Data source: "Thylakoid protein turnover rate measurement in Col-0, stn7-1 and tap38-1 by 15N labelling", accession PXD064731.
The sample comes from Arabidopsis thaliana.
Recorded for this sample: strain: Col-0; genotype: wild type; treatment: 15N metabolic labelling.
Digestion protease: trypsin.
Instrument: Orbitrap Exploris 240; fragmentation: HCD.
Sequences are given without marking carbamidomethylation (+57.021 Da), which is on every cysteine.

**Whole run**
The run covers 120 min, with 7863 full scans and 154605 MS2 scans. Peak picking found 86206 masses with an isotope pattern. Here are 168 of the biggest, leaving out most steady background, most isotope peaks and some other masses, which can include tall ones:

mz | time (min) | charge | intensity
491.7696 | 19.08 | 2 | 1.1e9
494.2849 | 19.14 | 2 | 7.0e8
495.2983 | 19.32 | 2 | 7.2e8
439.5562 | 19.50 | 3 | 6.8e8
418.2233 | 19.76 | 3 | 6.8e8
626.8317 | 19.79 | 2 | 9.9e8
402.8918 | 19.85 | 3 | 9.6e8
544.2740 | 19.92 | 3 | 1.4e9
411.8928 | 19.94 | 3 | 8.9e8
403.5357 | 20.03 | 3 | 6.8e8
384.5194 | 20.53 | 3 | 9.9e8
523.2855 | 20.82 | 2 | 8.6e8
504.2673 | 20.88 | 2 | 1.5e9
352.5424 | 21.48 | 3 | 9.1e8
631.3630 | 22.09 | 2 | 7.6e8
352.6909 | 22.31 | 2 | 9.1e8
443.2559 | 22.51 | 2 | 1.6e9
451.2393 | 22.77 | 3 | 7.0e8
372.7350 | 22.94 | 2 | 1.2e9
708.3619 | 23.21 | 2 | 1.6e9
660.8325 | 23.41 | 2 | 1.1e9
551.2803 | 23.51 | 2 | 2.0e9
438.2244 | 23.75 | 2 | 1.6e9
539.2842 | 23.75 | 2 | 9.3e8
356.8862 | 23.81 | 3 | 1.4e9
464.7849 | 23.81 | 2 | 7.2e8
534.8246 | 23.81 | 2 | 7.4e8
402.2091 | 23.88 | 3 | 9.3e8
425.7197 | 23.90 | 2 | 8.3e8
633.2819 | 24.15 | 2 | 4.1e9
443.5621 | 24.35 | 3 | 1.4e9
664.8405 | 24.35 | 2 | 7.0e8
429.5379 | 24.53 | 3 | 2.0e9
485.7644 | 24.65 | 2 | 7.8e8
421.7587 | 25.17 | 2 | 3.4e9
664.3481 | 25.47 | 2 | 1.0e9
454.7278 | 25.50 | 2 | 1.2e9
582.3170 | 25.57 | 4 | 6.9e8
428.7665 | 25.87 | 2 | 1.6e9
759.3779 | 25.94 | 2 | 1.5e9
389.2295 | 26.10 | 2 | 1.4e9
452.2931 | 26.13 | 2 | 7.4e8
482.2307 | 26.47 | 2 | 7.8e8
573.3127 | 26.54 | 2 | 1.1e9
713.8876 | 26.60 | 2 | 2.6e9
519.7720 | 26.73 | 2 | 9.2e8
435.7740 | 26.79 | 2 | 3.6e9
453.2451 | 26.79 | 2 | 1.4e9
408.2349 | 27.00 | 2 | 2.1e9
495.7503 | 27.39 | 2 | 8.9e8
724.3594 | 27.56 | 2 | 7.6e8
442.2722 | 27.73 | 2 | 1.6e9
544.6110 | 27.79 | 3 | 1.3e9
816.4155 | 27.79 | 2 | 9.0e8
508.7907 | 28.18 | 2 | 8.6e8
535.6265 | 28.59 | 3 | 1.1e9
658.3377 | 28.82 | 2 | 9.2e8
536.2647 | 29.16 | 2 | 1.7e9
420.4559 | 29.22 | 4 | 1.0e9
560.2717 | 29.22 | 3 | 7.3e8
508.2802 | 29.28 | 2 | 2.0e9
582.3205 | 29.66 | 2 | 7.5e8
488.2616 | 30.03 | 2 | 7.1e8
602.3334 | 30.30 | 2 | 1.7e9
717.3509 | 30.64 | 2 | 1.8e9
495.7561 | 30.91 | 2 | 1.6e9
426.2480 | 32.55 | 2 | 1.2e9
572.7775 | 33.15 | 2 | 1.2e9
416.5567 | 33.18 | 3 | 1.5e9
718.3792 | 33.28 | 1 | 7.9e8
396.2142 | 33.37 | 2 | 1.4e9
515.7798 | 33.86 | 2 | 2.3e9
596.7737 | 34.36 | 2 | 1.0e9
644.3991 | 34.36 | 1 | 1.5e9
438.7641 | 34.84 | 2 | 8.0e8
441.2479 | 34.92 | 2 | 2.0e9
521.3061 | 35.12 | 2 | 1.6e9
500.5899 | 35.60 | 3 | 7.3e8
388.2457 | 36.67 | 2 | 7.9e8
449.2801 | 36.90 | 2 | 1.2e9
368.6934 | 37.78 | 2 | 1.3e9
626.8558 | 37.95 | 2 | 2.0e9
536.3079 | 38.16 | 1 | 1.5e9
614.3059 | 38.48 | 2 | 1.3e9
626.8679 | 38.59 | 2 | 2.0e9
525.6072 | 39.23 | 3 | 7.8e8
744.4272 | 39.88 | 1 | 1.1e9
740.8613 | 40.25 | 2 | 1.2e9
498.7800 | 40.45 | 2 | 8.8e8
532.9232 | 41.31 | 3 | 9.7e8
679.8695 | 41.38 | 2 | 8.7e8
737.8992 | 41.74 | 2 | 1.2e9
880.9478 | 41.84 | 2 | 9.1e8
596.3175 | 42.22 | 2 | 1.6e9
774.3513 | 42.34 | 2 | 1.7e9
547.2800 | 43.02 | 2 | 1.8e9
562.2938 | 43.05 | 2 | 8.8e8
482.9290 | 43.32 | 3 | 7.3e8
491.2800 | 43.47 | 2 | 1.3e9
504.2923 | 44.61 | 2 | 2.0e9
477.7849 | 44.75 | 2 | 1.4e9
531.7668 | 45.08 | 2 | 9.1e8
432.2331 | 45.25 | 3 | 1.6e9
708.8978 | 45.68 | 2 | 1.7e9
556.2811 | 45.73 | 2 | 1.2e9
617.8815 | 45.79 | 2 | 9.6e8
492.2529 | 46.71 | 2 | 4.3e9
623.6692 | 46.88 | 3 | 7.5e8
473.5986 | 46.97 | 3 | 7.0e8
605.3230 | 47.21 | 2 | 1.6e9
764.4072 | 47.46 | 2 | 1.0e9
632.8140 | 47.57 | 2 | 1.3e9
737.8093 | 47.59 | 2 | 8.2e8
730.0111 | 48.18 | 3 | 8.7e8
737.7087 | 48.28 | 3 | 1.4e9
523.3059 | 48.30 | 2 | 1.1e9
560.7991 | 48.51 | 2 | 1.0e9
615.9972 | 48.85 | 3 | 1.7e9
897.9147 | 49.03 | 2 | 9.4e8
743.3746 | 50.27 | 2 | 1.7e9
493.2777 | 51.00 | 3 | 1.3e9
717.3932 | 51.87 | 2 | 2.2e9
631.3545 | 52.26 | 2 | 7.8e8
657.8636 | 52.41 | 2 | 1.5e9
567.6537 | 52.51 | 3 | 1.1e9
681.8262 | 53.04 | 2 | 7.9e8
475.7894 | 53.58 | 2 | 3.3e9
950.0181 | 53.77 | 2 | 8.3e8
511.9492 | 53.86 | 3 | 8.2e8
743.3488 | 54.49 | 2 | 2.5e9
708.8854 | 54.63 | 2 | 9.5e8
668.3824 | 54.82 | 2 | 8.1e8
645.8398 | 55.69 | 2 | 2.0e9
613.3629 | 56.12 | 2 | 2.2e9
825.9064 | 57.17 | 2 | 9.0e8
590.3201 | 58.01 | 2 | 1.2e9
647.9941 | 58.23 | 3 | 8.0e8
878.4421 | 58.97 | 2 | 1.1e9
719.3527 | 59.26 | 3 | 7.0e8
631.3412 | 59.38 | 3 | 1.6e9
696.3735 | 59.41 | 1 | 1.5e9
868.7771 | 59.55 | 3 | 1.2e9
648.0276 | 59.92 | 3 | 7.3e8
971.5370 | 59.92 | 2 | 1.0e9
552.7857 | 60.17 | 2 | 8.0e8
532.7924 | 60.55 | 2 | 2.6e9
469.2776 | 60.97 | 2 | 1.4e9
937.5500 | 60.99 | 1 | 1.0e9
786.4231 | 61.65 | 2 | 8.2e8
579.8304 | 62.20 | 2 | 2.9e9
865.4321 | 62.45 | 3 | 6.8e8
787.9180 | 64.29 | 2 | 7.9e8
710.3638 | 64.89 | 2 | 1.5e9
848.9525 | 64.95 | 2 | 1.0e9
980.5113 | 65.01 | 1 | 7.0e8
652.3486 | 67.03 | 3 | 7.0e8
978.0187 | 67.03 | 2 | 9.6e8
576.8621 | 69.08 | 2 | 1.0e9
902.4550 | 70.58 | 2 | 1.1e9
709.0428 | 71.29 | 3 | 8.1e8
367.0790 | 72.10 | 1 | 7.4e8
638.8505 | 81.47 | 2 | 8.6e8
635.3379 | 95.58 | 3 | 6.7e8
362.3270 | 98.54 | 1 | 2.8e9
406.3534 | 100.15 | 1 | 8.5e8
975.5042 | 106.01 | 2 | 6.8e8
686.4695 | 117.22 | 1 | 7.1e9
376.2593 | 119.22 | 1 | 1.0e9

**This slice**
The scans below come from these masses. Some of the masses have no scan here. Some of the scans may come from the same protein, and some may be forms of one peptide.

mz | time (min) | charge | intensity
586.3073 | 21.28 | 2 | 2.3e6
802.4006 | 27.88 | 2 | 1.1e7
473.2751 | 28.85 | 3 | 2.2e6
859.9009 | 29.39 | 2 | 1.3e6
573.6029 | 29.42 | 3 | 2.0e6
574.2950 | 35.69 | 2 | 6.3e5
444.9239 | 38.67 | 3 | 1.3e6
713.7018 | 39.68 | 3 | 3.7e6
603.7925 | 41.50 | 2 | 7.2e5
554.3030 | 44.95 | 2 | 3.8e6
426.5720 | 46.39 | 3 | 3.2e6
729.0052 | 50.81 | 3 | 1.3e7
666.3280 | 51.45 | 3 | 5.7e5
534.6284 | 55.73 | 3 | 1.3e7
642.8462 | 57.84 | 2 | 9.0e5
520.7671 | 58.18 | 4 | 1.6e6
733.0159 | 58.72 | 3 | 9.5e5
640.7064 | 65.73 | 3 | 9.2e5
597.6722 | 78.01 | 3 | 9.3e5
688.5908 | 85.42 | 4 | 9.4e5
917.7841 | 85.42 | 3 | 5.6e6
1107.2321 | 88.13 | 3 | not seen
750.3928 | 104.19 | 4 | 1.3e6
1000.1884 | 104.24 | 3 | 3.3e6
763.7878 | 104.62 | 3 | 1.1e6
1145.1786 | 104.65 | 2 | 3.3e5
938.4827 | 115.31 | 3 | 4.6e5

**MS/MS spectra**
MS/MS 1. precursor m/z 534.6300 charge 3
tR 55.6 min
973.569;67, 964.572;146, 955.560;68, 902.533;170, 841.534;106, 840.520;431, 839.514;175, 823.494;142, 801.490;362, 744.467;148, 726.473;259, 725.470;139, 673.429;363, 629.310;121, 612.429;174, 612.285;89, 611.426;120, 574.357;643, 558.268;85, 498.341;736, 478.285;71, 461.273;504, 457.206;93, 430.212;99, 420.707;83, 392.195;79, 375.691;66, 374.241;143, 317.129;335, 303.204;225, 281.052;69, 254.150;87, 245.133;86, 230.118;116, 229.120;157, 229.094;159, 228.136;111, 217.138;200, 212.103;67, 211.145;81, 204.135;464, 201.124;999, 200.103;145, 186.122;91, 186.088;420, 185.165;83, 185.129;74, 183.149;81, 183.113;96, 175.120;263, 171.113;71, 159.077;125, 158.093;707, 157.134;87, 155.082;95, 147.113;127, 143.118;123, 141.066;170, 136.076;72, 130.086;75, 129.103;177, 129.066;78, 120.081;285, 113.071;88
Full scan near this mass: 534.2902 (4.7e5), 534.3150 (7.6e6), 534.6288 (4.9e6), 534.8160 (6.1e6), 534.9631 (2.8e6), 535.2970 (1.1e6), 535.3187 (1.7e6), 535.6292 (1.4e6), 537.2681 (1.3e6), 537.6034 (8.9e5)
Candidate: NAMLAGAATGAVLSAVGK
Probability correct: 99%
Close rivals: none found
Source protein: Outer envelope pore protein 16-1, chloroplastic (OEP161, Q9ZV24)
Peak labels: 129.066: int AG, 129.103: y1-H2O, 130.086: y1-NH3, 141.066: int TG-H2O, 143.118: int AV-CO, 147.113: y1, 157.134: int LA-CO, 158.093: a2, 159.077: int TG, 171.113: int AV, 183.113: int LS-H2O, 185.129: int LA, 186.088: b2, 200.103: int AGA, 201.124: int LS, 204.135: y2, 217.138: int ML-CO, 228.136: int GAV, 245.133: int ML, 303.204: y3, 317.129: b3, 374.241: y4, 430.212: b4, 461.273: y5, 478.285: y11-H2O^2, 558.268: b6, 574.357: y6, 612.285: b7-NH3, 629.310: b7, 673.429: y7, 744.467: y8, 801.490: y9, 902.533: y10, 955.560: y11-H2O, 973.569: y11
Likely interfering peptide: DLNNLPLLR, 2+, precursor 534.32. Ions: 175.120: y1, 229.120: b2, 457.206: b4, 498.341: y4, 611.426: y5, 725.470: y6, 839.514: y7

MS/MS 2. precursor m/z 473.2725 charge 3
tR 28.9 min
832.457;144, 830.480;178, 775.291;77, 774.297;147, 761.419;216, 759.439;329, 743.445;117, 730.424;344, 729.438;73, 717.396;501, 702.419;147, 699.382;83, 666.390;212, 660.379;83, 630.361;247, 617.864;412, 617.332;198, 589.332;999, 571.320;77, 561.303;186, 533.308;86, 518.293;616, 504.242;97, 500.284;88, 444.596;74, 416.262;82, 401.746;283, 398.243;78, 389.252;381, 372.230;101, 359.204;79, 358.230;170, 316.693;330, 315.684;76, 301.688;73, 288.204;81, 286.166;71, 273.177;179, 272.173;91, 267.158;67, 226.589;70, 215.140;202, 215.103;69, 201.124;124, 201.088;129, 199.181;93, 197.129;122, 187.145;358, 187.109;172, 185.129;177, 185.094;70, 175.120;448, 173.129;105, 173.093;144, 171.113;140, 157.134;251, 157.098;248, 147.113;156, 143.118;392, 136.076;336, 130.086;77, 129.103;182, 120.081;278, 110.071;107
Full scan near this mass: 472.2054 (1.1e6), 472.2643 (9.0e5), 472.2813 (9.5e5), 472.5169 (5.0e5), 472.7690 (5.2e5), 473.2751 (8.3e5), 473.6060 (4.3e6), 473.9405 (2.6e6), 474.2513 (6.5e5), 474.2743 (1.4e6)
Candidate: LAQYIPLNGGTLR as its M+2 isotope
Probability correct: 95%
Close rivals: none found
Source protein: Probable pectin methyltransferase QUA3 (QUA3, Q93W95)
Peak labels: 136.076: immonium Y, 157.134: a2, 175.120: y1, 185.129: b2, 288.204: y2, 372.230: y3-NH3, 389.252: y3, 571.320: b5-H2O, 589.332: b5, 730.424: y7

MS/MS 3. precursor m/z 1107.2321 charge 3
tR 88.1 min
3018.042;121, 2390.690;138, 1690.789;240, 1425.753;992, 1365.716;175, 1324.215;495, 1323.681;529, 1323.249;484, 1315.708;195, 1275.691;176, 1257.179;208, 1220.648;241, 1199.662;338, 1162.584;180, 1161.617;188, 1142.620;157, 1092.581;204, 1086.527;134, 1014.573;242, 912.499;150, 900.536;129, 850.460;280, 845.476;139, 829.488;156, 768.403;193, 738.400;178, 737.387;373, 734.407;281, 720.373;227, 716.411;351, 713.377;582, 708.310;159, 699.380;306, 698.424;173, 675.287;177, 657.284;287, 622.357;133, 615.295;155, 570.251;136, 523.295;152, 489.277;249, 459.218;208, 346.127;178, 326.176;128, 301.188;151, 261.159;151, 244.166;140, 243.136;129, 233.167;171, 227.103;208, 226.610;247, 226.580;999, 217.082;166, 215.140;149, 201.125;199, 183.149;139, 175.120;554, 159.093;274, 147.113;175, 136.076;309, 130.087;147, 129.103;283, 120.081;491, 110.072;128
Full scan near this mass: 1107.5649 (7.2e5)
Candidate: ESEELSPPSQIVDLLEQPEGGANALNINSLR
Probability correct: 90%
Close rivals: none found
Source protein: Protein REDUCED CHLOROPLAST COVERAGE 1 (REC1, F4HS99)
Peak labels: 175.120: y1, 217.082: b2, 346.127: b3, 489.277: y4, 523.295: int PPSQI, 570.251: b5-H2O, 622.357: int PPSQIV, 657.284: b6-H2O, 675.287: b6, 699.380: y6-NH3, 713.377: y14^2, 716.411: y6, 768.403: y15-H2O^2, 829.488: y7, 900.536: y8, 1014.573: y9, 1142.620: y11, 1199.662: y12, 1425.753: y14

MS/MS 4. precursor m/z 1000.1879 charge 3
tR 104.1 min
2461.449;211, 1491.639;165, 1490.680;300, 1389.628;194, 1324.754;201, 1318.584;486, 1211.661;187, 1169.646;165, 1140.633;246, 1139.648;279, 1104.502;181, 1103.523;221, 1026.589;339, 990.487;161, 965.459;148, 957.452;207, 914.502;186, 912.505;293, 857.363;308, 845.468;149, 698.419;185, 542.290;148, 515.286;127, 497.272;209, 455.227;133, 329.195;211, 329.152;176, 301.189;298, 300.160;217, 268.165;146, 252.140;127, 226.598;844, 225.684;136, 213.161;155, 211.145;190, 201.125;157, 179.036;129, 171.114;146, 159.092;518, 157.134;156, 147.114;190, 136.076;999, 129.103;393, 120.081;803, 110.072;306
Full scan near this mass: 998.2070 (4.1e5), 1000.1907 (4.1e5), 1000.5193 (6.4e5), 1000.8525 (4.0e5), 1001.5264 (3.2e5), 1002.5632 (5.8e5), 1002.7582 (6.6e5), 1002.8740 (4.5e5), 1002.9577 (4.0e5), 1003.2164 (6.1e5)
Candidate: GKDTIVIDAILGGALATASQFVNNHYFY
Probability correct: 90%
Close rivals: none found
Source protein: Outer envelope pore protein 16-1, chloroplastic (OEP161, Q9ZV24)
Peak labels: 110.072: immonium H, 120.081: immonium F, 136.076: immonium Y, 171.114: int LG, 213.161: int IV, 329.152: y2, 497.272: b5-H2O, 515.286: b5, 857.363: y6, 1026.589: b10, 1318.584: y10, 1324.754: b14, 1389.628: y11, 1490.680: y12

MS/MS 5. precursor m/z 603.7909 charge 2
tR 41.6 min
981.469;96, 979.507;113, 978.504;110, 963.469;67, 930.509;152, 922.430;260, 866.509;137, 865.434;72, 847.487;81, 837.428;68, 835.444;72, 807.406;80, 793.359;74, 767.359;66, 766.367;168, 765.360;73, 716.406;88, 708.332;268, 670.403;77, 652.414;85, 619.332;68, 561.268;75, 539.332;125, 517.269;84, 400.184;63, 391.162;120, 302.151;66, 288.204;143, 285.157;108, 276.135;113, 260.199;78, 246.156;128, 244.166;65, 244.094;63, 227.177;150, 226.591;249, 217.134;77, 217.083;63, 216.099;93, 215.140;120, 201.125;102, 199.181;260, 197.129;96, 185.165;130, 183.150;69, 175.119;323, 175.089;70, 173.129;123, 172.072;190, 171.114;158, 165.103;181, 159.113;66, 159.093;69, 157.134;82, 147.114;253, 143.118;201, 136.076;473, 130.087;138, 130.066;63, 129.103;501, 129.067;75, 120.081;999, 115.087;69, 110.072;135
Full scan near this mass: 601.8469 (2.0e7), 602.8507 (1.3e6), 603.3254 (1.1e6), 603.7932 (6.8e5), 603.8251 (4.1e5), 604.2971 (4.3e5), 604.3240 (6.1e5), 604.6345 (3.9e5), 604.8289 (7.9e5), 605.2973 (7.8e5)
Candidate: NGLDVFEADAR
Probability correct: 99%
Close rivals: none found
Source protein: Probable pectin methyltransferase QUA3 (QUA3, Q93W95)
Peak labels: 120.081: immonium F, 172.072: b2, 175.119: y1, 246.156: y2, 285.157: b3, 400.184: b4, 561.268: y5, 708.332: y6, 807.406: y7, 922.430: y8

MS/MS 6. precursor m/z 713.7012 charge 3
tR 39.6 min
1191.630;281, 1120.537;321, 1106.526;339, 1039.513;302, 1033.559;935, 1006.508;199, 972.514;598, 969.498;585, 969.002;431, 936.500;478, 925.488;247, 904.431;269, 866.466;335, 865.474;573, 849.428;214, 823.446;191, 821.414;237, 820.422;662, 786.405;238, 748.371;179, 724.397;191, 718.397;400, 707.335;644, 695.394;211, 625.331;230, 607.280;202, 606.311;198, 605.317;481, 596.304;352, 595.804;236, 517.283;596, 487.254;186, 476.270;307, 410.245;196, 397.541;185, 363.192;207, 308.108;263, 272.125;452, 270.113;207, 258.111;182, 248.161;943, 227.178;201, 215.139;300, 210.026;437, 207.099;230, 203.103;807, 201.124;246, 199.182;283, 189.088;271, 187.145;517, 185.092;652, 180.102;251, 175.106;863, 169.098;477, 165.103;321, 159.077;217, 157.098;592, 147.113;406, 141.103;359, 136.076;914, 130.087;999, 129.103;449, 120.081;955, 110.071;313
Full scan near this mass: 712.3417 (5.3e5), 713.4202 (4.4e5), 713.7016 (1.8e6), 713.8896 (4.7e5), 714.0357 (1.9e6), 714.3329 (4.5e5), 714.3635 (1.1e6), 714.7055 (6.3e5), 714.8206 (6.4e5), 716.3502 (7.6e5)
Candidate: DLTVTVTRDTSN[Deamidated]ASSKVDTK
Probability correct: 25%
Close rivals: DLTVTVTRDTSNASSKVDTK as its M+1 isotope, 5%; DLTVTVTR[Deamidated]DTSNASSKVDTK, 5%
Source protein: Protein REDUCED CHLOROPLAST COVERAGE 1 (REC1, F4HS99), if the peptide is right
Peak labels (first sequence): 129.103: y1-H2O, 130.087: y1-NH3, 147.113: y1, 201.124: a2, 248.161: y2, 363.192: y3, 1120.537: y11-H2O

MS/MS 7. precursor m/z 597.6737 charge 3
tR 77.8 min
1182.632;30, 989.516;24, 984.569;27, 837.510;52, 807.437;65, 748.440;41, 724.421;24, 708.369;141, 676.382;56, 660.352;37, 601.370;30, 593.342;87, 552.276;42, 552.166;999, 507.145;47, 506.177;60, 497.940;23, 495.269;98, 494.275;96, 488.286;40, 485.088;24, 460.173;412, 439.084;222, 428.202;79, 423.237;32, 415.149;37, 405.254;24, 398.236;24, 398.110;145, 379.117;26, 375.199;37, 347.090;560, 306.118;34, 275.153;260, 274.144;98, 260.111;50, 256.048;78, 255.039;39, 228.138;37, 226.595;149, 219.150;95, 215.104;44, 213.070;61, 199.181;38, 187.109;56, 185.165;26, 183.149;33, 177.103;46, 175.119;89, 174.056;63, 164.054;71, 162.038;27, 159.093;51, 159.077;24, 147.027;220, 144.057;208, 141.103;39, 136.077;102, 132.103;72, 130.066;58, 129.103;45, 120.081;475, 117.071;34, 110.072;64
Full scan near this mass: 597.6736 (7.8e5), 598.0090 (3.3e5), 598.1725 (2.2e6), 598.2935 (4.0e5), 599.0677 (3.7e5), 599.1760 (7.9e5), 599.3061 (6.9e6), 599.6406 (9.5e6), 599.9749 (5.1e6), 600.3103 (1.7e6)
Candidate: VFLLHNLFVDVATFR
Probability correct: 99%
Close rivals: none found
Source protein: Protein REDUCED CHLOROPLAST COVERAGE 1 (REC1, F4HS99)
Peak labels: 110.072: immonium H, 120.081: immonium F, 175.119: y1, 219.150: a2, 423.237: y3, 494.275: y4, 593.342: y5, 676.382: b12-NH3^2, 708.369: y6, 724.421: b6, 807.437: y7, 984.569: b8

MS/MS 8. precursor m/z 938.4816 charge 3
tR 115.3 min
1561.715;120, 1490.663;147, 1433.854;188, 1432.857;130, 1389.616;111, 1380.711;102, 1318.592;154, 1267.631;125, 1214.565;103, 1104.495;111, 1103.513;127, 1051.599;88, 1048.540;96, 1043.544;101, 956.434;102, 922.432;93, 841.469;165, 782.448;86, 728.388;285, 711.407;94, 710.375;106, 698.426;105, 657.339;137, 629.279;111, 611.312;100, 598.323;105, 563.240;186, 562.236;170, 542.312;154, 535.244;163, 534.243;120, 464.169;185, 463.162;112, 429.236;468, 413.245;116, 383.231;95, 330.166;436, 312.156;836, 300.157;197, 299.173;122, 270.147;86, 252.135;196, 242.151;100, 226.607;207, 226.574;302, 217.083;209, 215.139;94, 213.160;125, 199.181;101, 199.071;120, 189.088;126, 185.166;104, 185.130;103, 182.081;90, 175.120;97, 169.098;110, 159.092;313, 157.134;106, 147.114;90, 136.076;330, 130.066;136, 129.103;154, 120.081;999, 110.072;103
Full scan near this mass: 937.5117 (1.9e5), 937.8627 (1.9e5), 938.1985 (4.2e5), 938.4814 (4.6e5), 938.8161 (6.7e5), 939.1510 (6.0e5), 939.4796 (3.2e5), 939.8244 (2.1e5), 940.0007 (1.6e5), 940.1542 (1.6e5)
Against scan 4, the neutral mass is about 185.12 Da lighter. Recurring here: that scan's y10, y11 and y12. Moved by the same mass: that scan's b5 to 330.166 (b3 here), b10 to 841.469 (b8 here).
Candidate: DTIVIDAILGGALATASQFVNNHYFY
Probability correct: 99%
Close rivals: none found
Source protein: Outer envelope pore protein 16-1, chloroplastic (OEP161, Q9ZV24)
Peak labels: 110.072: immonium H, 120.081: immonium F, 136.076: immonium Y, 157.134: int AI-CO, 182.081: y1, 185.130: int AI, 185.166: int IV-CO, 189.088: a2, 199.071: b2-H2O, 213.160: int IV, 215.139: int TI, 217.083: b2, 242.151: int GAL, 299.173: int LGGA, 300.157: int IDA, 312.156: b3-H2O, 330.166: b3, 413.245: int IDAI, 429.236: b4, 542.312: b5, 629.279: y4, 657.339: b6, 710.375: b7-H2O, 728.388: b7, 841.469: b8, 956.434: y7, 1103.513: y8, 1318.592: y10, 1389.616: y11, 1490.663: y12, 1561.715: y13

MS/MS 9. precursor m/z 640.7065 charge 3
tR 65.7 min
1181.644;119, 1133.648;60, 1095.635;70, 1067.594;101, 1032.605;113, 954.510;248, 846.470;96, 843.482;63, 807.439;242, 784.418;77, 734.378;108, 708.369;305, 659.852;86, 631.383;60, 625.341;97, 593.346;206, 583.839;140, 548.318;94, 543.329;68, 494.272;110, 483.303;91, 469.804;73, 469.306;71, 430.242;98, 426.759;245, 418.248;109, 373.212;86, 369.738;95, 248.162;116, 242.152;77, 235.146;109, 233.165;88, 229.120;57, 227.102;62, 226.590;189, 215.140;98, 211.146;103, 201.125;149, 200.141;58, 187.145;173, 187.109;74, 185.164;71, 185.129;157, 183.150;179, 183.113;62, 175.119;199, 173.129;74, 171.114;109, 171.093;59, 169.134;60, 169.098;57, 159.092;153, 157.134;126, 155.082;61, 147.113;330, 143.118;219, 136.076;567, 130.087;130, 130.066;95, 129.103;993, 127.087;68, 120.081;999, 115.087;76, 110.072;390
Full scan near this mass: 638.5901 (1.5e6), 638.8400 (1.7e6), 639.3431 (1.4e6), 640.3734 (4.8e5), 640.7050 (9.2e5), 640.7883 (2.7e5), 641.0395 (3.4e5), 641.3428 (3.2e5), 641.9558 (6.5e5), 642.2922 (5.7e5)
Candidate: KVFLLHNLFVDVATFR as its M+1 isotope
Probability correct: 99%
Close rivals: none found
Source protein: Protein REDUCED CHLOROPLAST COVERAGE 1 (REC1, F4HS99)
Peak labels: 110.072: immonium H, 120.081: immonium F, 175.119: y1, 211.146: b2-NH3, 369.738: b6^2, 418.248: b7-NH3^2, 426.759: b7^2, 483.303: b8^2, 494.272: y4, 548.318: b9-NH3^2, 593.346: y5, 659.852: y11^2, 708.369: y6, 807.439: y7, 846.470: y14^2, 954.510: y8, 1067.594: y9, 1095.635: b9-NH3, 1181.644: y10

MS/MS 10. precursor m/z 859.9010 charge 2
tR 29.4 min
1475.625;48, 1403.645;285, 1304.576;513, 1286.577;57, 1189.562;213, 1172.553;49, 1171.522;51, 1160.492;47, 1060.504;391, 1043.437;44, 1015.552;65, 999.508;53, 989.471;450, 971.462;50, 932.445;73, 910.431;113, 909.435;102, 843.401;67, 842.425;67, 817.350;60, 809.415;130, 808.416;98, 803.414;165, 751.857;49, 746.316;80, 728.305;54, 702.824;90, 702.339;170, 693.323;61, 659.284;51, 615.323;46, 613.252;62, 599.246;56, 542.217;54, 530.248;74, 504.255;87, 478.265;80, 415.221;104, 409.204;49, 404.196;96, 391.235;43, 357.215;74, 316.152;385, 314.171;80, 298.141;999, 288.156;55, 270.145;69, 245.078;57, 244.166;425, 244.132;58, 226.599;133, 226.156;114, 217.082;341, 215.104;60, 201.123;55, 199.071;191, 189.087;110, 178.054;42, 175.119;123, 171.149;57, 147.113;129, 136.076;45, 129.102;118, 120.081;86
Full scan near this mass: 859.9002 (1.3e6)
Candidate: DTVVDEAGETSHSFPK
Probability correct: 99%
Close rivals: none found
Source protein: Protein REDUCED CHLOROPLAST COVERAGE 1 (REC1, F4HS99)
Peak labels: 120.081: immonium F, 129.102: y1-H2O, 147.113: y1, 189.087: a2, 199.071: b2-H2O, 201.123: int TV, 215.104: int VD, 217.082: b2, 226.156: y2-H2O, 244.166: y2, 245.078: int DE, 288.156: a3, 298.141: b3-H2O, 314.171: int VVD, 316.152: b3, 391.235: y3, 415.221: b4, 478.265: y4, 530.248: b5, 615.323: y5, 659.284: b6, 693.323: y13-H2O^2, 702.339: y13^2, 751.857: y14^2, 803.414: y7, 932.445: y8, 971.462: y9-H2O, 989.471: y9, 1060.504: y10, 1171.522: y11-H2O, 1189.562: y11, 1286.577: y12-H2O, 1304.576: y12, 1403.645: y13, 1475.625: b14

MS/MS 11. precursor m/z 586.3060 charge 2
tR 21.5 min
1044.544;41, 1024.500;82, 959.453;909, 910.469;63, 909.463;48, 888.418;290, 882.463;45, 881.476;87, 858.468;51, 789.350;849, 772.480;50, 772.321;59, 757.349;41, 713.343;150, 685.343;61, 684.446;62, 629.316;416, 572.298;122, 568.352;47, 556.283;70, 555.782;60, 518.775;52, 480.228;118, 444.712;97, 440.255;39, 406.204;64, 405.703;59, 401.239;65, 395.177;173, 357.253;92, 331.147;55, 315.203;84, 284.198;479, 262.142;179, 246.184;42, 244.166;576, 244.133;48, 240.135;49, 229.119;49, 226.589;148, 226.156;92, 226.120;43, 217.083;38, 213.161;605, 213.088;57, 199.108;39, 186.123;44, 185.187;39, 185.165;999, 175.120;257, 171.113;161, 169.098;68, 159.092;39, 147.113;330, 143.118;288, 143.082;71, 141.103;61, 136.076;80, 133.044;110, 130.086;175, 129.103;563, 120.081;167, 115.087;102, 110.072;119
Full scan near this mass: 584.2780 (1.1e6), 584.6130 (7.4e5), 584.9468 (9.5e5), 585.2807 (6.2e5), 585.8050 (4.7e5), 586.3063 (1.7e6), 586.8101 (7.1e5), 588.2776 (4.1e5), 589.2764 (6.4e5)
Candidate: LVAVCGPYHR
Probability correct: 99%
Close rivals: none found
Source protein: Protein REDUCED CHLOROPLAST COVERAGE 1 (REC1, F4HS99) (or a close relative)
Peak labels: 110.072: immonium H, 133.044: immonium C(cam), 136.076: immonium Y, 143.118: int VA-CO, 171.113: int VA, 175.120: y1, 185.165: a2, 213.161: b2, 284.198: b3, 331.147: int AVC, 395.177: y6^2, 444.712: y7^2, 480.228: y8^2, 572.298: y4, 629.316: y5, 772.321: y6-NH3, 789.350: y6, 888.418: y7, 959.453: y8

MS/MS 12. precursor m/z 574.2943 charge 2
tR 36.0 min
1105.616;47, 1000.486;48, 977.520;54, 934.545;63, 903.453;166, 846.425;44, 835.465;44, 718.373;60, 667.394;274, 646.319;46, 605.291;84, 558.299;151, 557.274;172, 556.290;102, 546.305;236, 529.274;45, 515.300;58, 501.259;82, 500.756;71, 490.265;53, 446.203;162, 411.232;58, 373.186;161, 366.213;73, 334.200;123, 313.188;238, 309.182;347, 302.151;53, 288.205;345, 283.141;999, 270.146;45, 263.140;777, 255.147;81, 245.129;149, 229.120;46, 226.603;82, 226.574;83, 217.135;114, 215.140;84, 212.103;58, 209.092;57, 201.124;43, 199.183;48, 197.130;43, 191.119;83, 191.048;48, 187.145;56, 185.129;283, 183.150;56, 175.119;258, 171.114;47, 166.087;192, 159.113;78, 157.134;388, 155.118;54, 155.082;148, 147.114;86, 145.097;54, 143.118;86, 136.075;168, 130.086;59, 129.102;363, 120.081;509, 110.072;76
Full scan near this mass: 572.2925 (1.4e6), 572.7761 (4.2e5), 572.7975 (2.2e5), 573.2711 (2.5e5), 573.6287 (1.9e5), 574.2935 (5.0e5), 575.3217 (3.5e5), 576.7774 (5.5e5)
Candidate: FPGQLN[Deamidated]SDLR
Probability correct: 98%
Close rivals: none found
Source protein: Tubulin beta-3 chain (TUBB3, Q9ASR0) (or a close relative)
Peak labels: 120.081: immonium F, 175.119: y1, 217.135: a2, 245.129: b2, 283.141: int PGQ, 288.205: y2, 302.151: b3, 490.265: y4, 500.756: y9^2, 501.259: y9^2 iso1, 605.291: y5, 718.373: y6, 846.425: y7, 903.453: y8

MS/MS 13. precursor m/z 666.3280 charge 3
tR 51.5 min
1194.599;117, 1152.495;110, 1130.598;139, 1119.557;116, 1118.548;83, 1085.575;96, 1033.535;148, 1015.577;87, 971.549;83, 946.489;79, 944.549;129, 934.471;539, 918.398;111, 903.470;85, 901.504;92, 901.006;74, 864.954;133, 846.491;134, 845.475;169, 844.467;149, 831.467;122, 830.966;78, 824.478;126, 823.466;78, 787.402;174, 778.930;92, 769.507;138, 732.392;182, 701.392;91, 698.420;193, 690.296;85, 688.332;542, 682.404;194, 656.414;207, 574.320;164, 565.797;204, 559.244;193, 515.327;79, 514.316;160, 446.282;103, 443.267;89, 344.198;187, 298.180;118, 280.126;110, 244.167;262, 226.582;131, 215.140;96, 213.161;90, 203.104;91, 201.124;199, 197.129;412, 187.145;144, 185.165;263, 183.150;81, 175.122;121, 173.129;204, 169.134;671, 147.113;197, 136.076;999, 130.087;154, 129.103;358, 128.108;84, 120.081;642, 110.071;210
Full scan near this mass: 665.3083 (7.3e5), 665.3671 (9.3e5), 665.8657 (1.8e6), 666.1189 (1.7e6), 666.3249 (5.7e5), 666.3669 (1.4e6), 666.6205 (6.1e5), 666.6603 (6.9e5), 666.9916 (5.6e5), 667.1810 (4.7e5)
Candidate: RLPFPAYSFDLMHCSR
Probability correct: 90%
Close rivals: none found
Source protein: Probable pectin methyltransferase QUA3 (QUA3, Q93W95)
Peak labels: 110.071: immonium H, 120.081: immonium F, 136.076: immonium Y, 175.122: y1, 280.126: y4^2, 514.316: b4, 559.244: y4, 682.404: b6, 690.296: y5, 845.475: b7, 918.398: y7, 1152.495: y9, 1194.599: b10

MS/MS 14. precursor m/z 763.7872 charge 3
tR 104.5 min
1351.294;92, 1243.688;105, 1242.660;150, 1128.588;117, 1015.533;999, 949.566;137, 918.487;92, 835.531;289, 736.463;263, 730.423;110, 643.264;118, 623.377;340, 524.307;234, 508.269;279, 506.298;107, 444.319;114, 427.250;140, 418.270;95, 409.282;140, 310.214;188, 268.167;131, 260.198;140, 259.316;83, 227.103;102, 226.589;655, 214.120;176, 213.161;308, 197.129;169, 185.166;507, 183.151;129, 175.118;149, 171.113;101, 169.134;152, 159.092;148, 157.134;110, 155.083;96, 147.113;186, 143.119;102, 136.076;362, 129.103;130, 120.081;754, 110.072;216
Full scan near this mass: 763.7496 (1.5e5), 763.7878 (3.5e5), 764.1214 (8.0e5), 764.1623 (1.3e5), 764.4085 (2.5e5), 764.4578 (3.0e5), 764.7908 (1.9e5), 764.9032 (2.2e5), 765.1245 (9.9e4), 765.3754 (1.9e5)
Candidate: VLPVIVDVIVNLPDETEAILK
Probability correct: 99%
Close rivals: none found
Source protein: Protein REDUCED CHLOROPLAST COVERAGE 1 (REC1, F4HS99)
Peak labels: 129.103: y1-H2O, 147.113: y1, 169.134: int PV-CO, 185.166: a2, 197.129: int PV, 213.161: b2, 214.120: int VN, 260.198: y2, 310.214: b3, 409.282: b4, 444.319: y4, 508.269: y9^2, 524.307: int PVIVD, 623.377: int PVIVDV, 736.463: b7, 835.531: b8, 918.487: y8, 1015.533: y9, 1242.660: y11

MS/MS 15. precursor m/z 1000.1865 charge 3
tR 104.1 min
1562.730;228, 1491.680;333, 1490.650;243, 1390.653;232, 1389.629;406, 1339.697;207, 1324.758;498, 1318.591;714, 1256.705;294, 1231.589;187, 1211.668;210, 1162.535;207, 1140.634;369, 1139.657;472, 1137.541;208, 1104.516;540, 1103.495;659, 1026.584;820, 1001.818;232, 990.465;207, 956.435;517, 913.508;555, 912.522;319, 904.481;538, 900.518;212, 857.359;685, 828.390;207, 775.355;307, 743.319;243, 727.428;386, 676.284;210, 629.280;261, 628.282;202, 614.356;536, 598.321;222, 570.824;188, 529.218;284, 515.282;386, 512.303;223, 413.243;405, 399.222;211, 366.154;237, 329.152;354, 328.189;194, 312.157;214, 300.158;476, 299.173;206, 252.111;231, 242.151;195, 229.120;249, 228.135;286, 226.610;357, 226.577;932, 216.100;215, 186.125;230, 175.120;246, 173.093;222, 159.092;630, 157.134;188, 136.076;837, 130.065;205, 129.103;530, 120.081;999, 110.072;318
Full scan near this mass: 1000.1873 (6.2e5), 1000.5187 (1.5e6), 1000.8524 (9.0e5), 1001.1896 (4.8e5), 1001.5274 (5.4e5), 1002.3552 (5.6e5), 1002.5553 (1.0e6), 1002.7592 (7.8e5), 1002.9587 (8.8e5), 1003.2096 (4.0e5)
Same precursor as scan 4 and at about the same time. The peaks in common include scan 4's b5, b10, b14, y2, y6, y10, y11 and y12.
Candidate: GKDTIVIDAILGGALATASQFVNNHYFY
Probability correct: 99%
Close rivals: none found
Source protein: Outer envelope pore protein 16-1, chloroplastic (OEP161, Q9ZV24)
Peak labels: 110.072: immonium H, 120.081: immonium F, 136.076: immonium Y, 173.093: int AT, 186.125: b2, 216.100: int SQ, 228.135: int LGG, 229.120: int ID, 242.151: int GAL, 252.111: int NH, 299.173: int LGGA, 300.158: int IDA, 328.189: int VID, 329.152: y2, 366.154: int NNH, 413.243: int IDAI, 515.282: b5, 529.218: int NNHY, 614.356: b6, 629.280: y4, 727.428: b7, 743.319: y5, 857.359: y6, 913.508: b9, 956.435: y7, 1026.584: b10, 1103.495: y8, 1139.657: b11, 1318.591: y10, 1324.758: b14, 1389.629: y11, 1490.650: y12

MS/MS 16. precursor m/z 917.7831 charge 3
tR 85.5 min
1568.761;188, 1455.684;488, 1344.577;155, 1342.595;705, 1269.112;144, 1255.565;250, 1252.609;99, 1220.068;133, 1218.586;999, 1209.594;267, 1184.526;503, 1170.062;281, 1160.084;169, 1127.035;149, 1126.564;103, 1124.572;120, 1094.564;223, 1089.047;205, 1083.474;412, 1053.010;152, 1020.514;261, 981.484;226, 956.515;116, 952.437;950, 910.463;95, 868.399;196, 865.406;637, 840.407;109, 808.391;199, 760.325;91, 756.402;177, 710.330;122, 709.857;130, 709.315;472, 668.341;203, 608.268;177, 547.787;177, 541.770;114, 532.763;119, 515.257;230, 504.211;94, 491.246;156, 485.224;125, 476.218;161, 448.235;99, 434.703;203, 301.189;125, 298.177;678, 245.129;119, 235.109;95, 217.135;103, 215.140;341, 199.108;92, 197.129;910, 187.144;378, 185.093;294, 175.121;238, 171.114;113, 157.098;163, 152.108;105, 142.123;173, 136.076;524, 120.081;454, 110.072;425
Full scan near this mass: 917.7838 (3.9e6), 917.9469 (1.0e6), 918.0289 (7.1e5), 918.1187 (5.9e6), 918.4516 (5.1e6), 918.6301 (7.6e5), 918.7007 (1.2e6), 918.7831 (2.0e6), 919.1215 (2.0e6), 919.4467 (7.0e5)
Candidate: LTTPSFGDLNHLISATMSGVTCCLR
Probability correct: 99%
Close rivals: none found
Source protein: Tubulin beta-3 chain (TUBB3, Q9ASR0) (or a close relative)
Peak labels: 110.072: immonium H, 120.081: immonium F, 157.098: int GV, 171.114: int TP-CO, 175.121: y1, 185.093: int PS, 187.144: a2, 197.129: b2-H2O, 199.108: int TP, 215.140: b2, 235.109: int SF, 298.177: b3-H2O, 448.235: y3, 504.211: int PSFGD, 608.268: y4, 709.315: y5, 808.391: y6, 865.406: y7, 952.437: y8, 1053.010: y19^2, 1083.474: y9, 1170.062: y21^2, 1184.526: y10, 1218.586: y22^2, 1255.565: y11, 1269.112: y23^2, 1342.595: y12, 1455.684: y13, 1568.761: y14

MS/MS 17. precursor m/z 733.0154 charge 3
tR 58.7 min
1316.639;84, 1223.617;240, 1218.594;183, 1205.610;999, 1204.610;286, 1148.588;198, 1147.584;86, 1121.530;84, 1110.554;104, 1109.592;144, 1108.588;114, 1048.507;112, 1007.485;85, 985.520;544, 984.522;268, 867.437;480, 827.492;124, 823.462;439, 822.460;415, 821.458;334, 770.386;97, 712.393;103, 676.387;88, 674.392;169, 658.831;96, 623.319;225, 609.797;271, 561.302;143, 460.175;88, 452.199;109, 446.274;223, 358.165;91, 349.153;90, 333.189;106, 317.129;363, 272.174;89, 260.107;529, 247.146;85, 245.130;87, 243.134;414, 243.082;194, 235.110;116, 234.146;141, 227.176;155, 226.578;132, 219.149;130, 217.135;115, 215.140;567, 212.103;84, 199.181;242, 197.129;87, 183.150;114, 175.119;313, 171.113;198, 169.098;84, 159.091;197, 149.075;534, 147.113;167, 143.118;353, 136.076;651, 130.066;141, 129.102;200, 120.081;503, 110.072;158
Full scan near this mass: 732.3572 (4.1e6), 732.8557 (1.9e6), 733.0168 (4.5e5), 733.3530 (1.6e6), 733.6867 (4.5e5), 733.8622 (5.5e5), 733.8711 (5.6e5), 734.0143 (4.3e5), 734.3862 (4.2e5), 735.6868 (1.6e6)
Candidate: GLIGVYHDWCEPFSTYPR
Probability correct: 90%
Close rivals: none found
Source protein: Probable pectin methyltransferase QUA3 (QUA3, Q93W95)
Peak labels: 110.072: immonium H, 120.081: immonium F, 136.076: immonium Y, 143.118: a2, 159.091: immonium W, 171.113: b2, 175.119: y1, 272.174: y2, 623.319: y5, 770.386: y6, 867.437: y7
Likely interfering peptide: MQGYYFLDISAR, 2+, precursor 732.36. Ions: 260.107: b2, 317.129: b3, 333.189: y3, 446.274: y4, 561.302: y5, 821.458: y7, 984.522: y8, 1147.584: y9, 1204.610: y10

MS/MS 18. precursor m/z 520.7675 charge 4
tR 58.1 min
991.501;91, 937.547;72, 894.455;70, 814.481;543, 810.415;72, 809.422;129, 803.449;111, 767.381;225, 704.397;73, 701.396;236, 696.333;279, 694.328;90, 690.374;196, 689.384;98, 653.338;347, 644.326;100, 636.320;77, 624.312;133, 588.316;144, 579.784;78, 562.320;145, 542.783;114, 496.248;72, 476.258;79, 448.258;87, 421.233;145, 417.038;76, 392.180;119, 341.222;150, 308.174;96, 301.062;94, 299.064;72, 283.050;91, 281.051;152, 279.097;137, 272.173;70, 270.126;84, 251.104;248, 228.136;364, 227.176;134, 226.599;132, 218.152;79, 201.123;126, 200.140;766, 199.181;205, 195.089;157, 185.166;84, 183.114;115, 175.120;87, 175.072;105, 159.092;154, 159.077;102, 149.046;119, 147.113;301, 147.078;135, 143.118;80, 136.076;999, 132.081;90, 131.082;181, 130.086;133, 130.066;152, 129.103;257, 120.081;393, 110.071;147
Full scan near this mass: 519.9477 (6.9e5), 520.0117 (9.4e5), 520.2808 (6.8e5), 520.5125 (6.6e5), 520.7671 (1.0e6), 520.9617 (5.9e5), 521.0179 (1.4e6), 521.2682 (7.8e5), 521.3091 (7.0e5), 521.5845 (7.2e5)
Candidate: GHLSVSDLLDYINPSHNAK
Probability correct: 99%
Close rivals: none found
Source protein: Protein REDUCED CHLOROPLAST COVERAGE 1 (REC1, F4HS99)
Peak labels: 110.071: immonium H, 129.103: y1-H2O, 130.086: y1-NH3, 136.076: immonium Y, 147.113: y1, 195.089: b2, 200.140: y2-H2O, 201.123: y2-NH3, 218.152: y2, 308.174: b3, 476.258: b5-H2O, 579.784: y10^2, 636.320: y11^2, 653.338: y6, 696.333: b7, 767.381: y7, 809.422: b8

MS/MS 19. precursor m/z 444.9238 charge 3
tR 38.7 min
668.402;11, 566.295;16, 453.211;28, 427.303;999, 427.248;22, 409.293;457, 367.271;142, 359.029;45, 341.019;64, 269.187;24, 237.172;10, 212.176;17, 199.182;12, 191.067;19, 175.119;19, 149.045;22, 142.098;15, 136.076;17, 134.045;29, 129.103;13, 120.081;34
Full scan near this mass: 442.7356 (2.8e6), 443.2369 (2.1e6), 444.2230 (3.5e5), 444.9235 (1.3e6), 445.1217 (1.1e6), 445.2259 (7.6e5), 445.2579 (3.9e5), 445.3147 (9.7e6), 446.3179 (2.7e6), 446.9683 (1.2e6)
Candidate: KPLTLDVIYDR
Probability correct: 90%
Close rivals: none found
Source protein: Probable pectin methyltransferase QUA3 (QUA3, Q93W95)
Peak labels: 136.076: immonium Y, 175.119: y1, 453.211: y3, 566.295: y4, 668.402: b6

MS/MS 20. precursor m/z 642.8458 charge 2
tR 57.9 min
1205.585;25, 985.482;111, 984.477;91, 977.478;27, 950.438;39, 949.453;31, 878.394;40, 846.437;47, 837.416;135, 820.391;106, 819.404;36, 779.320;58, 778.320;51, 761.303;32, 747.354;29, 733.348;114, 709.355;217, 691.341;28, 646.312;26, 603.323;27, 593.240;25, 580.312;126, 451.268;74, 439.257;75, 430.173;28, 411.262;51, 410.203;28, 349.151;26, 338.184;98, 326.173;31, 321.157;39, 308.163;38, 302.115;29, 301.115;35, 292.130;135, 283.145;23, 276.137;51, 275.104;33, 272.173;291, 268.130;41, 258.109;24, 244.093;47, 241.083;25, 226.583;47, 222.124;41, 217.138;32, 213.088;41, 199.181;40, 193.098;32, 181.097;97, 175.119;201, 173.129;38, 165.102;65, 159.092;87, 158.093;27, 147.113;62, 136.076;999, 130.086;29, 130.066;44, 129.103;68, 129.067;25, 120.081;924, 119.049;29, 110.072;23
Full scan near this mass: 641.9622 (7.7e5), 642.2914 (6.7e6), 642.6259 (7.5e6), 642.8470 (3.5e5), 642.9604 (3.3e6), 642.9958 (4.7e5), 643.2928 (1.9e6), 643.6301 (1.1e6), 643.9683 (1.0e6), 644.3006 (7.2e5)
Candidate: [Gln->pyro-Glu]-QTLLLSTASDPR
Probability correct: 99%
Close rivals: none found
Source protein: Probable pectin methyltransferase QUA3 (QUA3, Q93W95)
Peak labels: 158.093: y1-NH3, 175.119: y1, 213.088: b2, 272.173: y2, 308.163: b3-H2O, 326.173: b3, 411.262: a4, 439.257: b4, 646.312: y6, 733.348: y7, 846.437: y8

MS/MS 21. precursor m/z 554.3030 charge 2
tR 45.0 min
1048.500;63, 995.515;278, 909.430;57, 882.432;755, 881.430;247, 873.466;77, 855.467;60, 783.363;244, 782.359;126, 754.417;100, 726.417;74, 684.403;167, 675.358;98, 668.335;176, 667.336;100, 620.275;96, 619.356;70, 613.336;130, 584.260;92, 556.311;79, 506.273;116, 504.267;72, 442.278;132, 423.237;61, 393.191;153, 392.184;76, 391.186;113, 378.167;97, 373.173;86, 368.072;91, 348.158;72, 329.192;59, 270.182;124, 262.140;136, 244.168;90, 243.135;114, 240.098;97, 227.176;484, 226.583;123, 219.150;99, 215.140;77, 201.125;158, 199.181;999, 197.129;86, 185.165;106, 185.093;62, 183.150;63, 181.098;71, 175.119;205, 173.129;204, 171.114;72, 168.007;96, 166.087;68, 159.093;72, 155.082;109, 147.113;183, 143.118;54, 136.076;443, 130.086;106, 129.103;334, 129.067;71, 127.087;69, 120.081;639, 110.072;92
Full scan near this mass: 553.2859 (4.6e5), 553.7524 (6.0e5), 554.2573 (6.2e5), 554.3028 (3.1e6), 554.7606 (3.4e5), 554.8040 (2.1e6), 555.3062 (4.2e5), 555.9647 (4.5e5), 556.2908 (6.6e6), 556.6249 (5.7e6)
Candidate: ILVDYLQ[Deamidated]DK
Probability correct: 99%
Close rivals: none found
Source protein: Large ribosomal subunit protein bL12cz (RPL12A, P36210) (or a close relative)
Peak labels: 129.103: y1-H2O, 130.086: y1-NH3, 136.076: immonium Y, 147.113: y1, 199.181: a2, 227.176: b2, 262.140: y2, 373.173: y3-H2O, 378.167: int VDY, 391.186: y3, 392.184: int DYL, 504.267: y4, 667.336: y5, 782.359: y6, 881.430: y7

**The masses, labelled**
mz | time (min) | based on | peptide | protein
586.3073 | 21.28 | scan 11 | LVAVCGPYHR | REC1 (or a close relative)
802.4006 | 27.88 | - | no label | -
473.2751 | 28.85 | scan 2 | LAQYIPLNGGTLR as its M+2 isotope | QUA3
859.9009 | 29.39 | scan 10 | DTVVDEAGETSHSFPK | REC1
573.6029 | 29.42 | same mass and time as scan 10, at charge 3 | DTVVDEAGETSHSFPK | REC1
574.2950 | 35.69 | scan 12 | FPGQLN[Deamidated]SDLR | TUBB3 (or a close relative)
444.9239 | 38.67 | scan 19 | KPLTLDVIYDR | QUA3
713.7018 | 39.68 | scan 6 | DLTVTVTRDTSN[Deamidated]ASSKVDTK (only a guess) | REC1, if the peptide is right
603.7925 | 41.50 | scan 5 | NGLDVFEADAR | QUA3
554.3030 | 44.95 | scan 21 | ILVDYLQ[Deamidated]DK | RPL12A (or a close relative)
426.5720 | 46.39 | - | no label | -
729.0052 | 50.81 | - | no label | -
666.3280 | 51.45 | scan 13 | RLPFPAYSFDLMHCSR | QUA3
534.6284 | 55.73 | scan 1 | NAMLAGAATGAVLSAVGK | OEP161
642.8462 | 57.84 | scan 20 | [Gln->pyro-Glu]-QTLLLSTASDPR | QUA3
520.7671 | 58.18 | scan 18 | GHLSVSDLLDYINPSHNAK | REC1
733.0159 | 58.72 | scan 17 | GLIGVYHDWCEPFSTYPR | QUA3
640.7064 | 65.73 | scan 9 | KVFLLHNLFVDVATFR as its M+1 isotope | REC1
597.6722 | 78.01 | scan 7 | VFLLHNLFVDVATFR | REC1
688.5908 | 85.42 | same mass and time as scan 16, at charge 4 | LTTPSFGDLNHLISATMSGVTCCLR | TUBB3 (or a close relative)
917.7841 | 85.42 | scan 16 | LTTPSFGDLNHLISATMSGVTCCLR | TUBB3 (or a close relative)
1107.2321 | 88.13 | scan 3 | ESEELSPPSQIVDLLEQPEGGANALNINSLR | REC1
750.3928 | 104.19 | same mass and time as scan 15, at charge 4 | GKDTIVIDAILGGALATASQFVNNHYFY | OEP161
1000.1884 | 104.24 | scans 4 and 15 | GKDTIVIDAILGGALATASQFVNNHYFY | OEP161
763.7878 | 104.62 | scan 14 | VLPVIVDVIVNLPDETEAILK | REC1
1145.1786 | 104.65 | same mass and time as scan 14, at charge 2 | VLPVIVDVIVNLPDETEAILK | REC1
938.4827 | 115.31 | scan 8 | DTIVIDAILGGALATASQFVNNHYFY | OEP161

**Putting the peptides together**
- Scans 1, 4, 8 and 15: 3 peptides of Outer envelope pore protein 16-1, chloroplastic (OEP161, Q9ZV24). These scans cover residues 102-119 and 121-148 of its 148 residues.
- Scans 2, 5, 13, 17, 19 and 20: 6 peptides of Probable pectin methyltransferase QUA3 (QUA3, Q93W95). These scans cover residues 52-63, 192-204, 259-274, 412-422 and 476-504 of its 600 residues.
- Scans 3, 7, 9, 10, 11, 14 and 18: 7 peptides of Protein REDUCED CHLOROPLAST COVERAGE 1 (REC1, F4HS99). These scans cover residues 21-41, 158-173, 350-365, 469-499, 910-919 and 1125-1143 of its 1797 residues. 1 of the peptides could also come from a close relative. Scan 6 may belong here too.
- Scans 12 and 16: 2 peptides of Tubulin beta-3 chain (TUBB3, Q9ASR0). These scans cover residues 217-251 of its 450 residues. Each could also come from a close relative.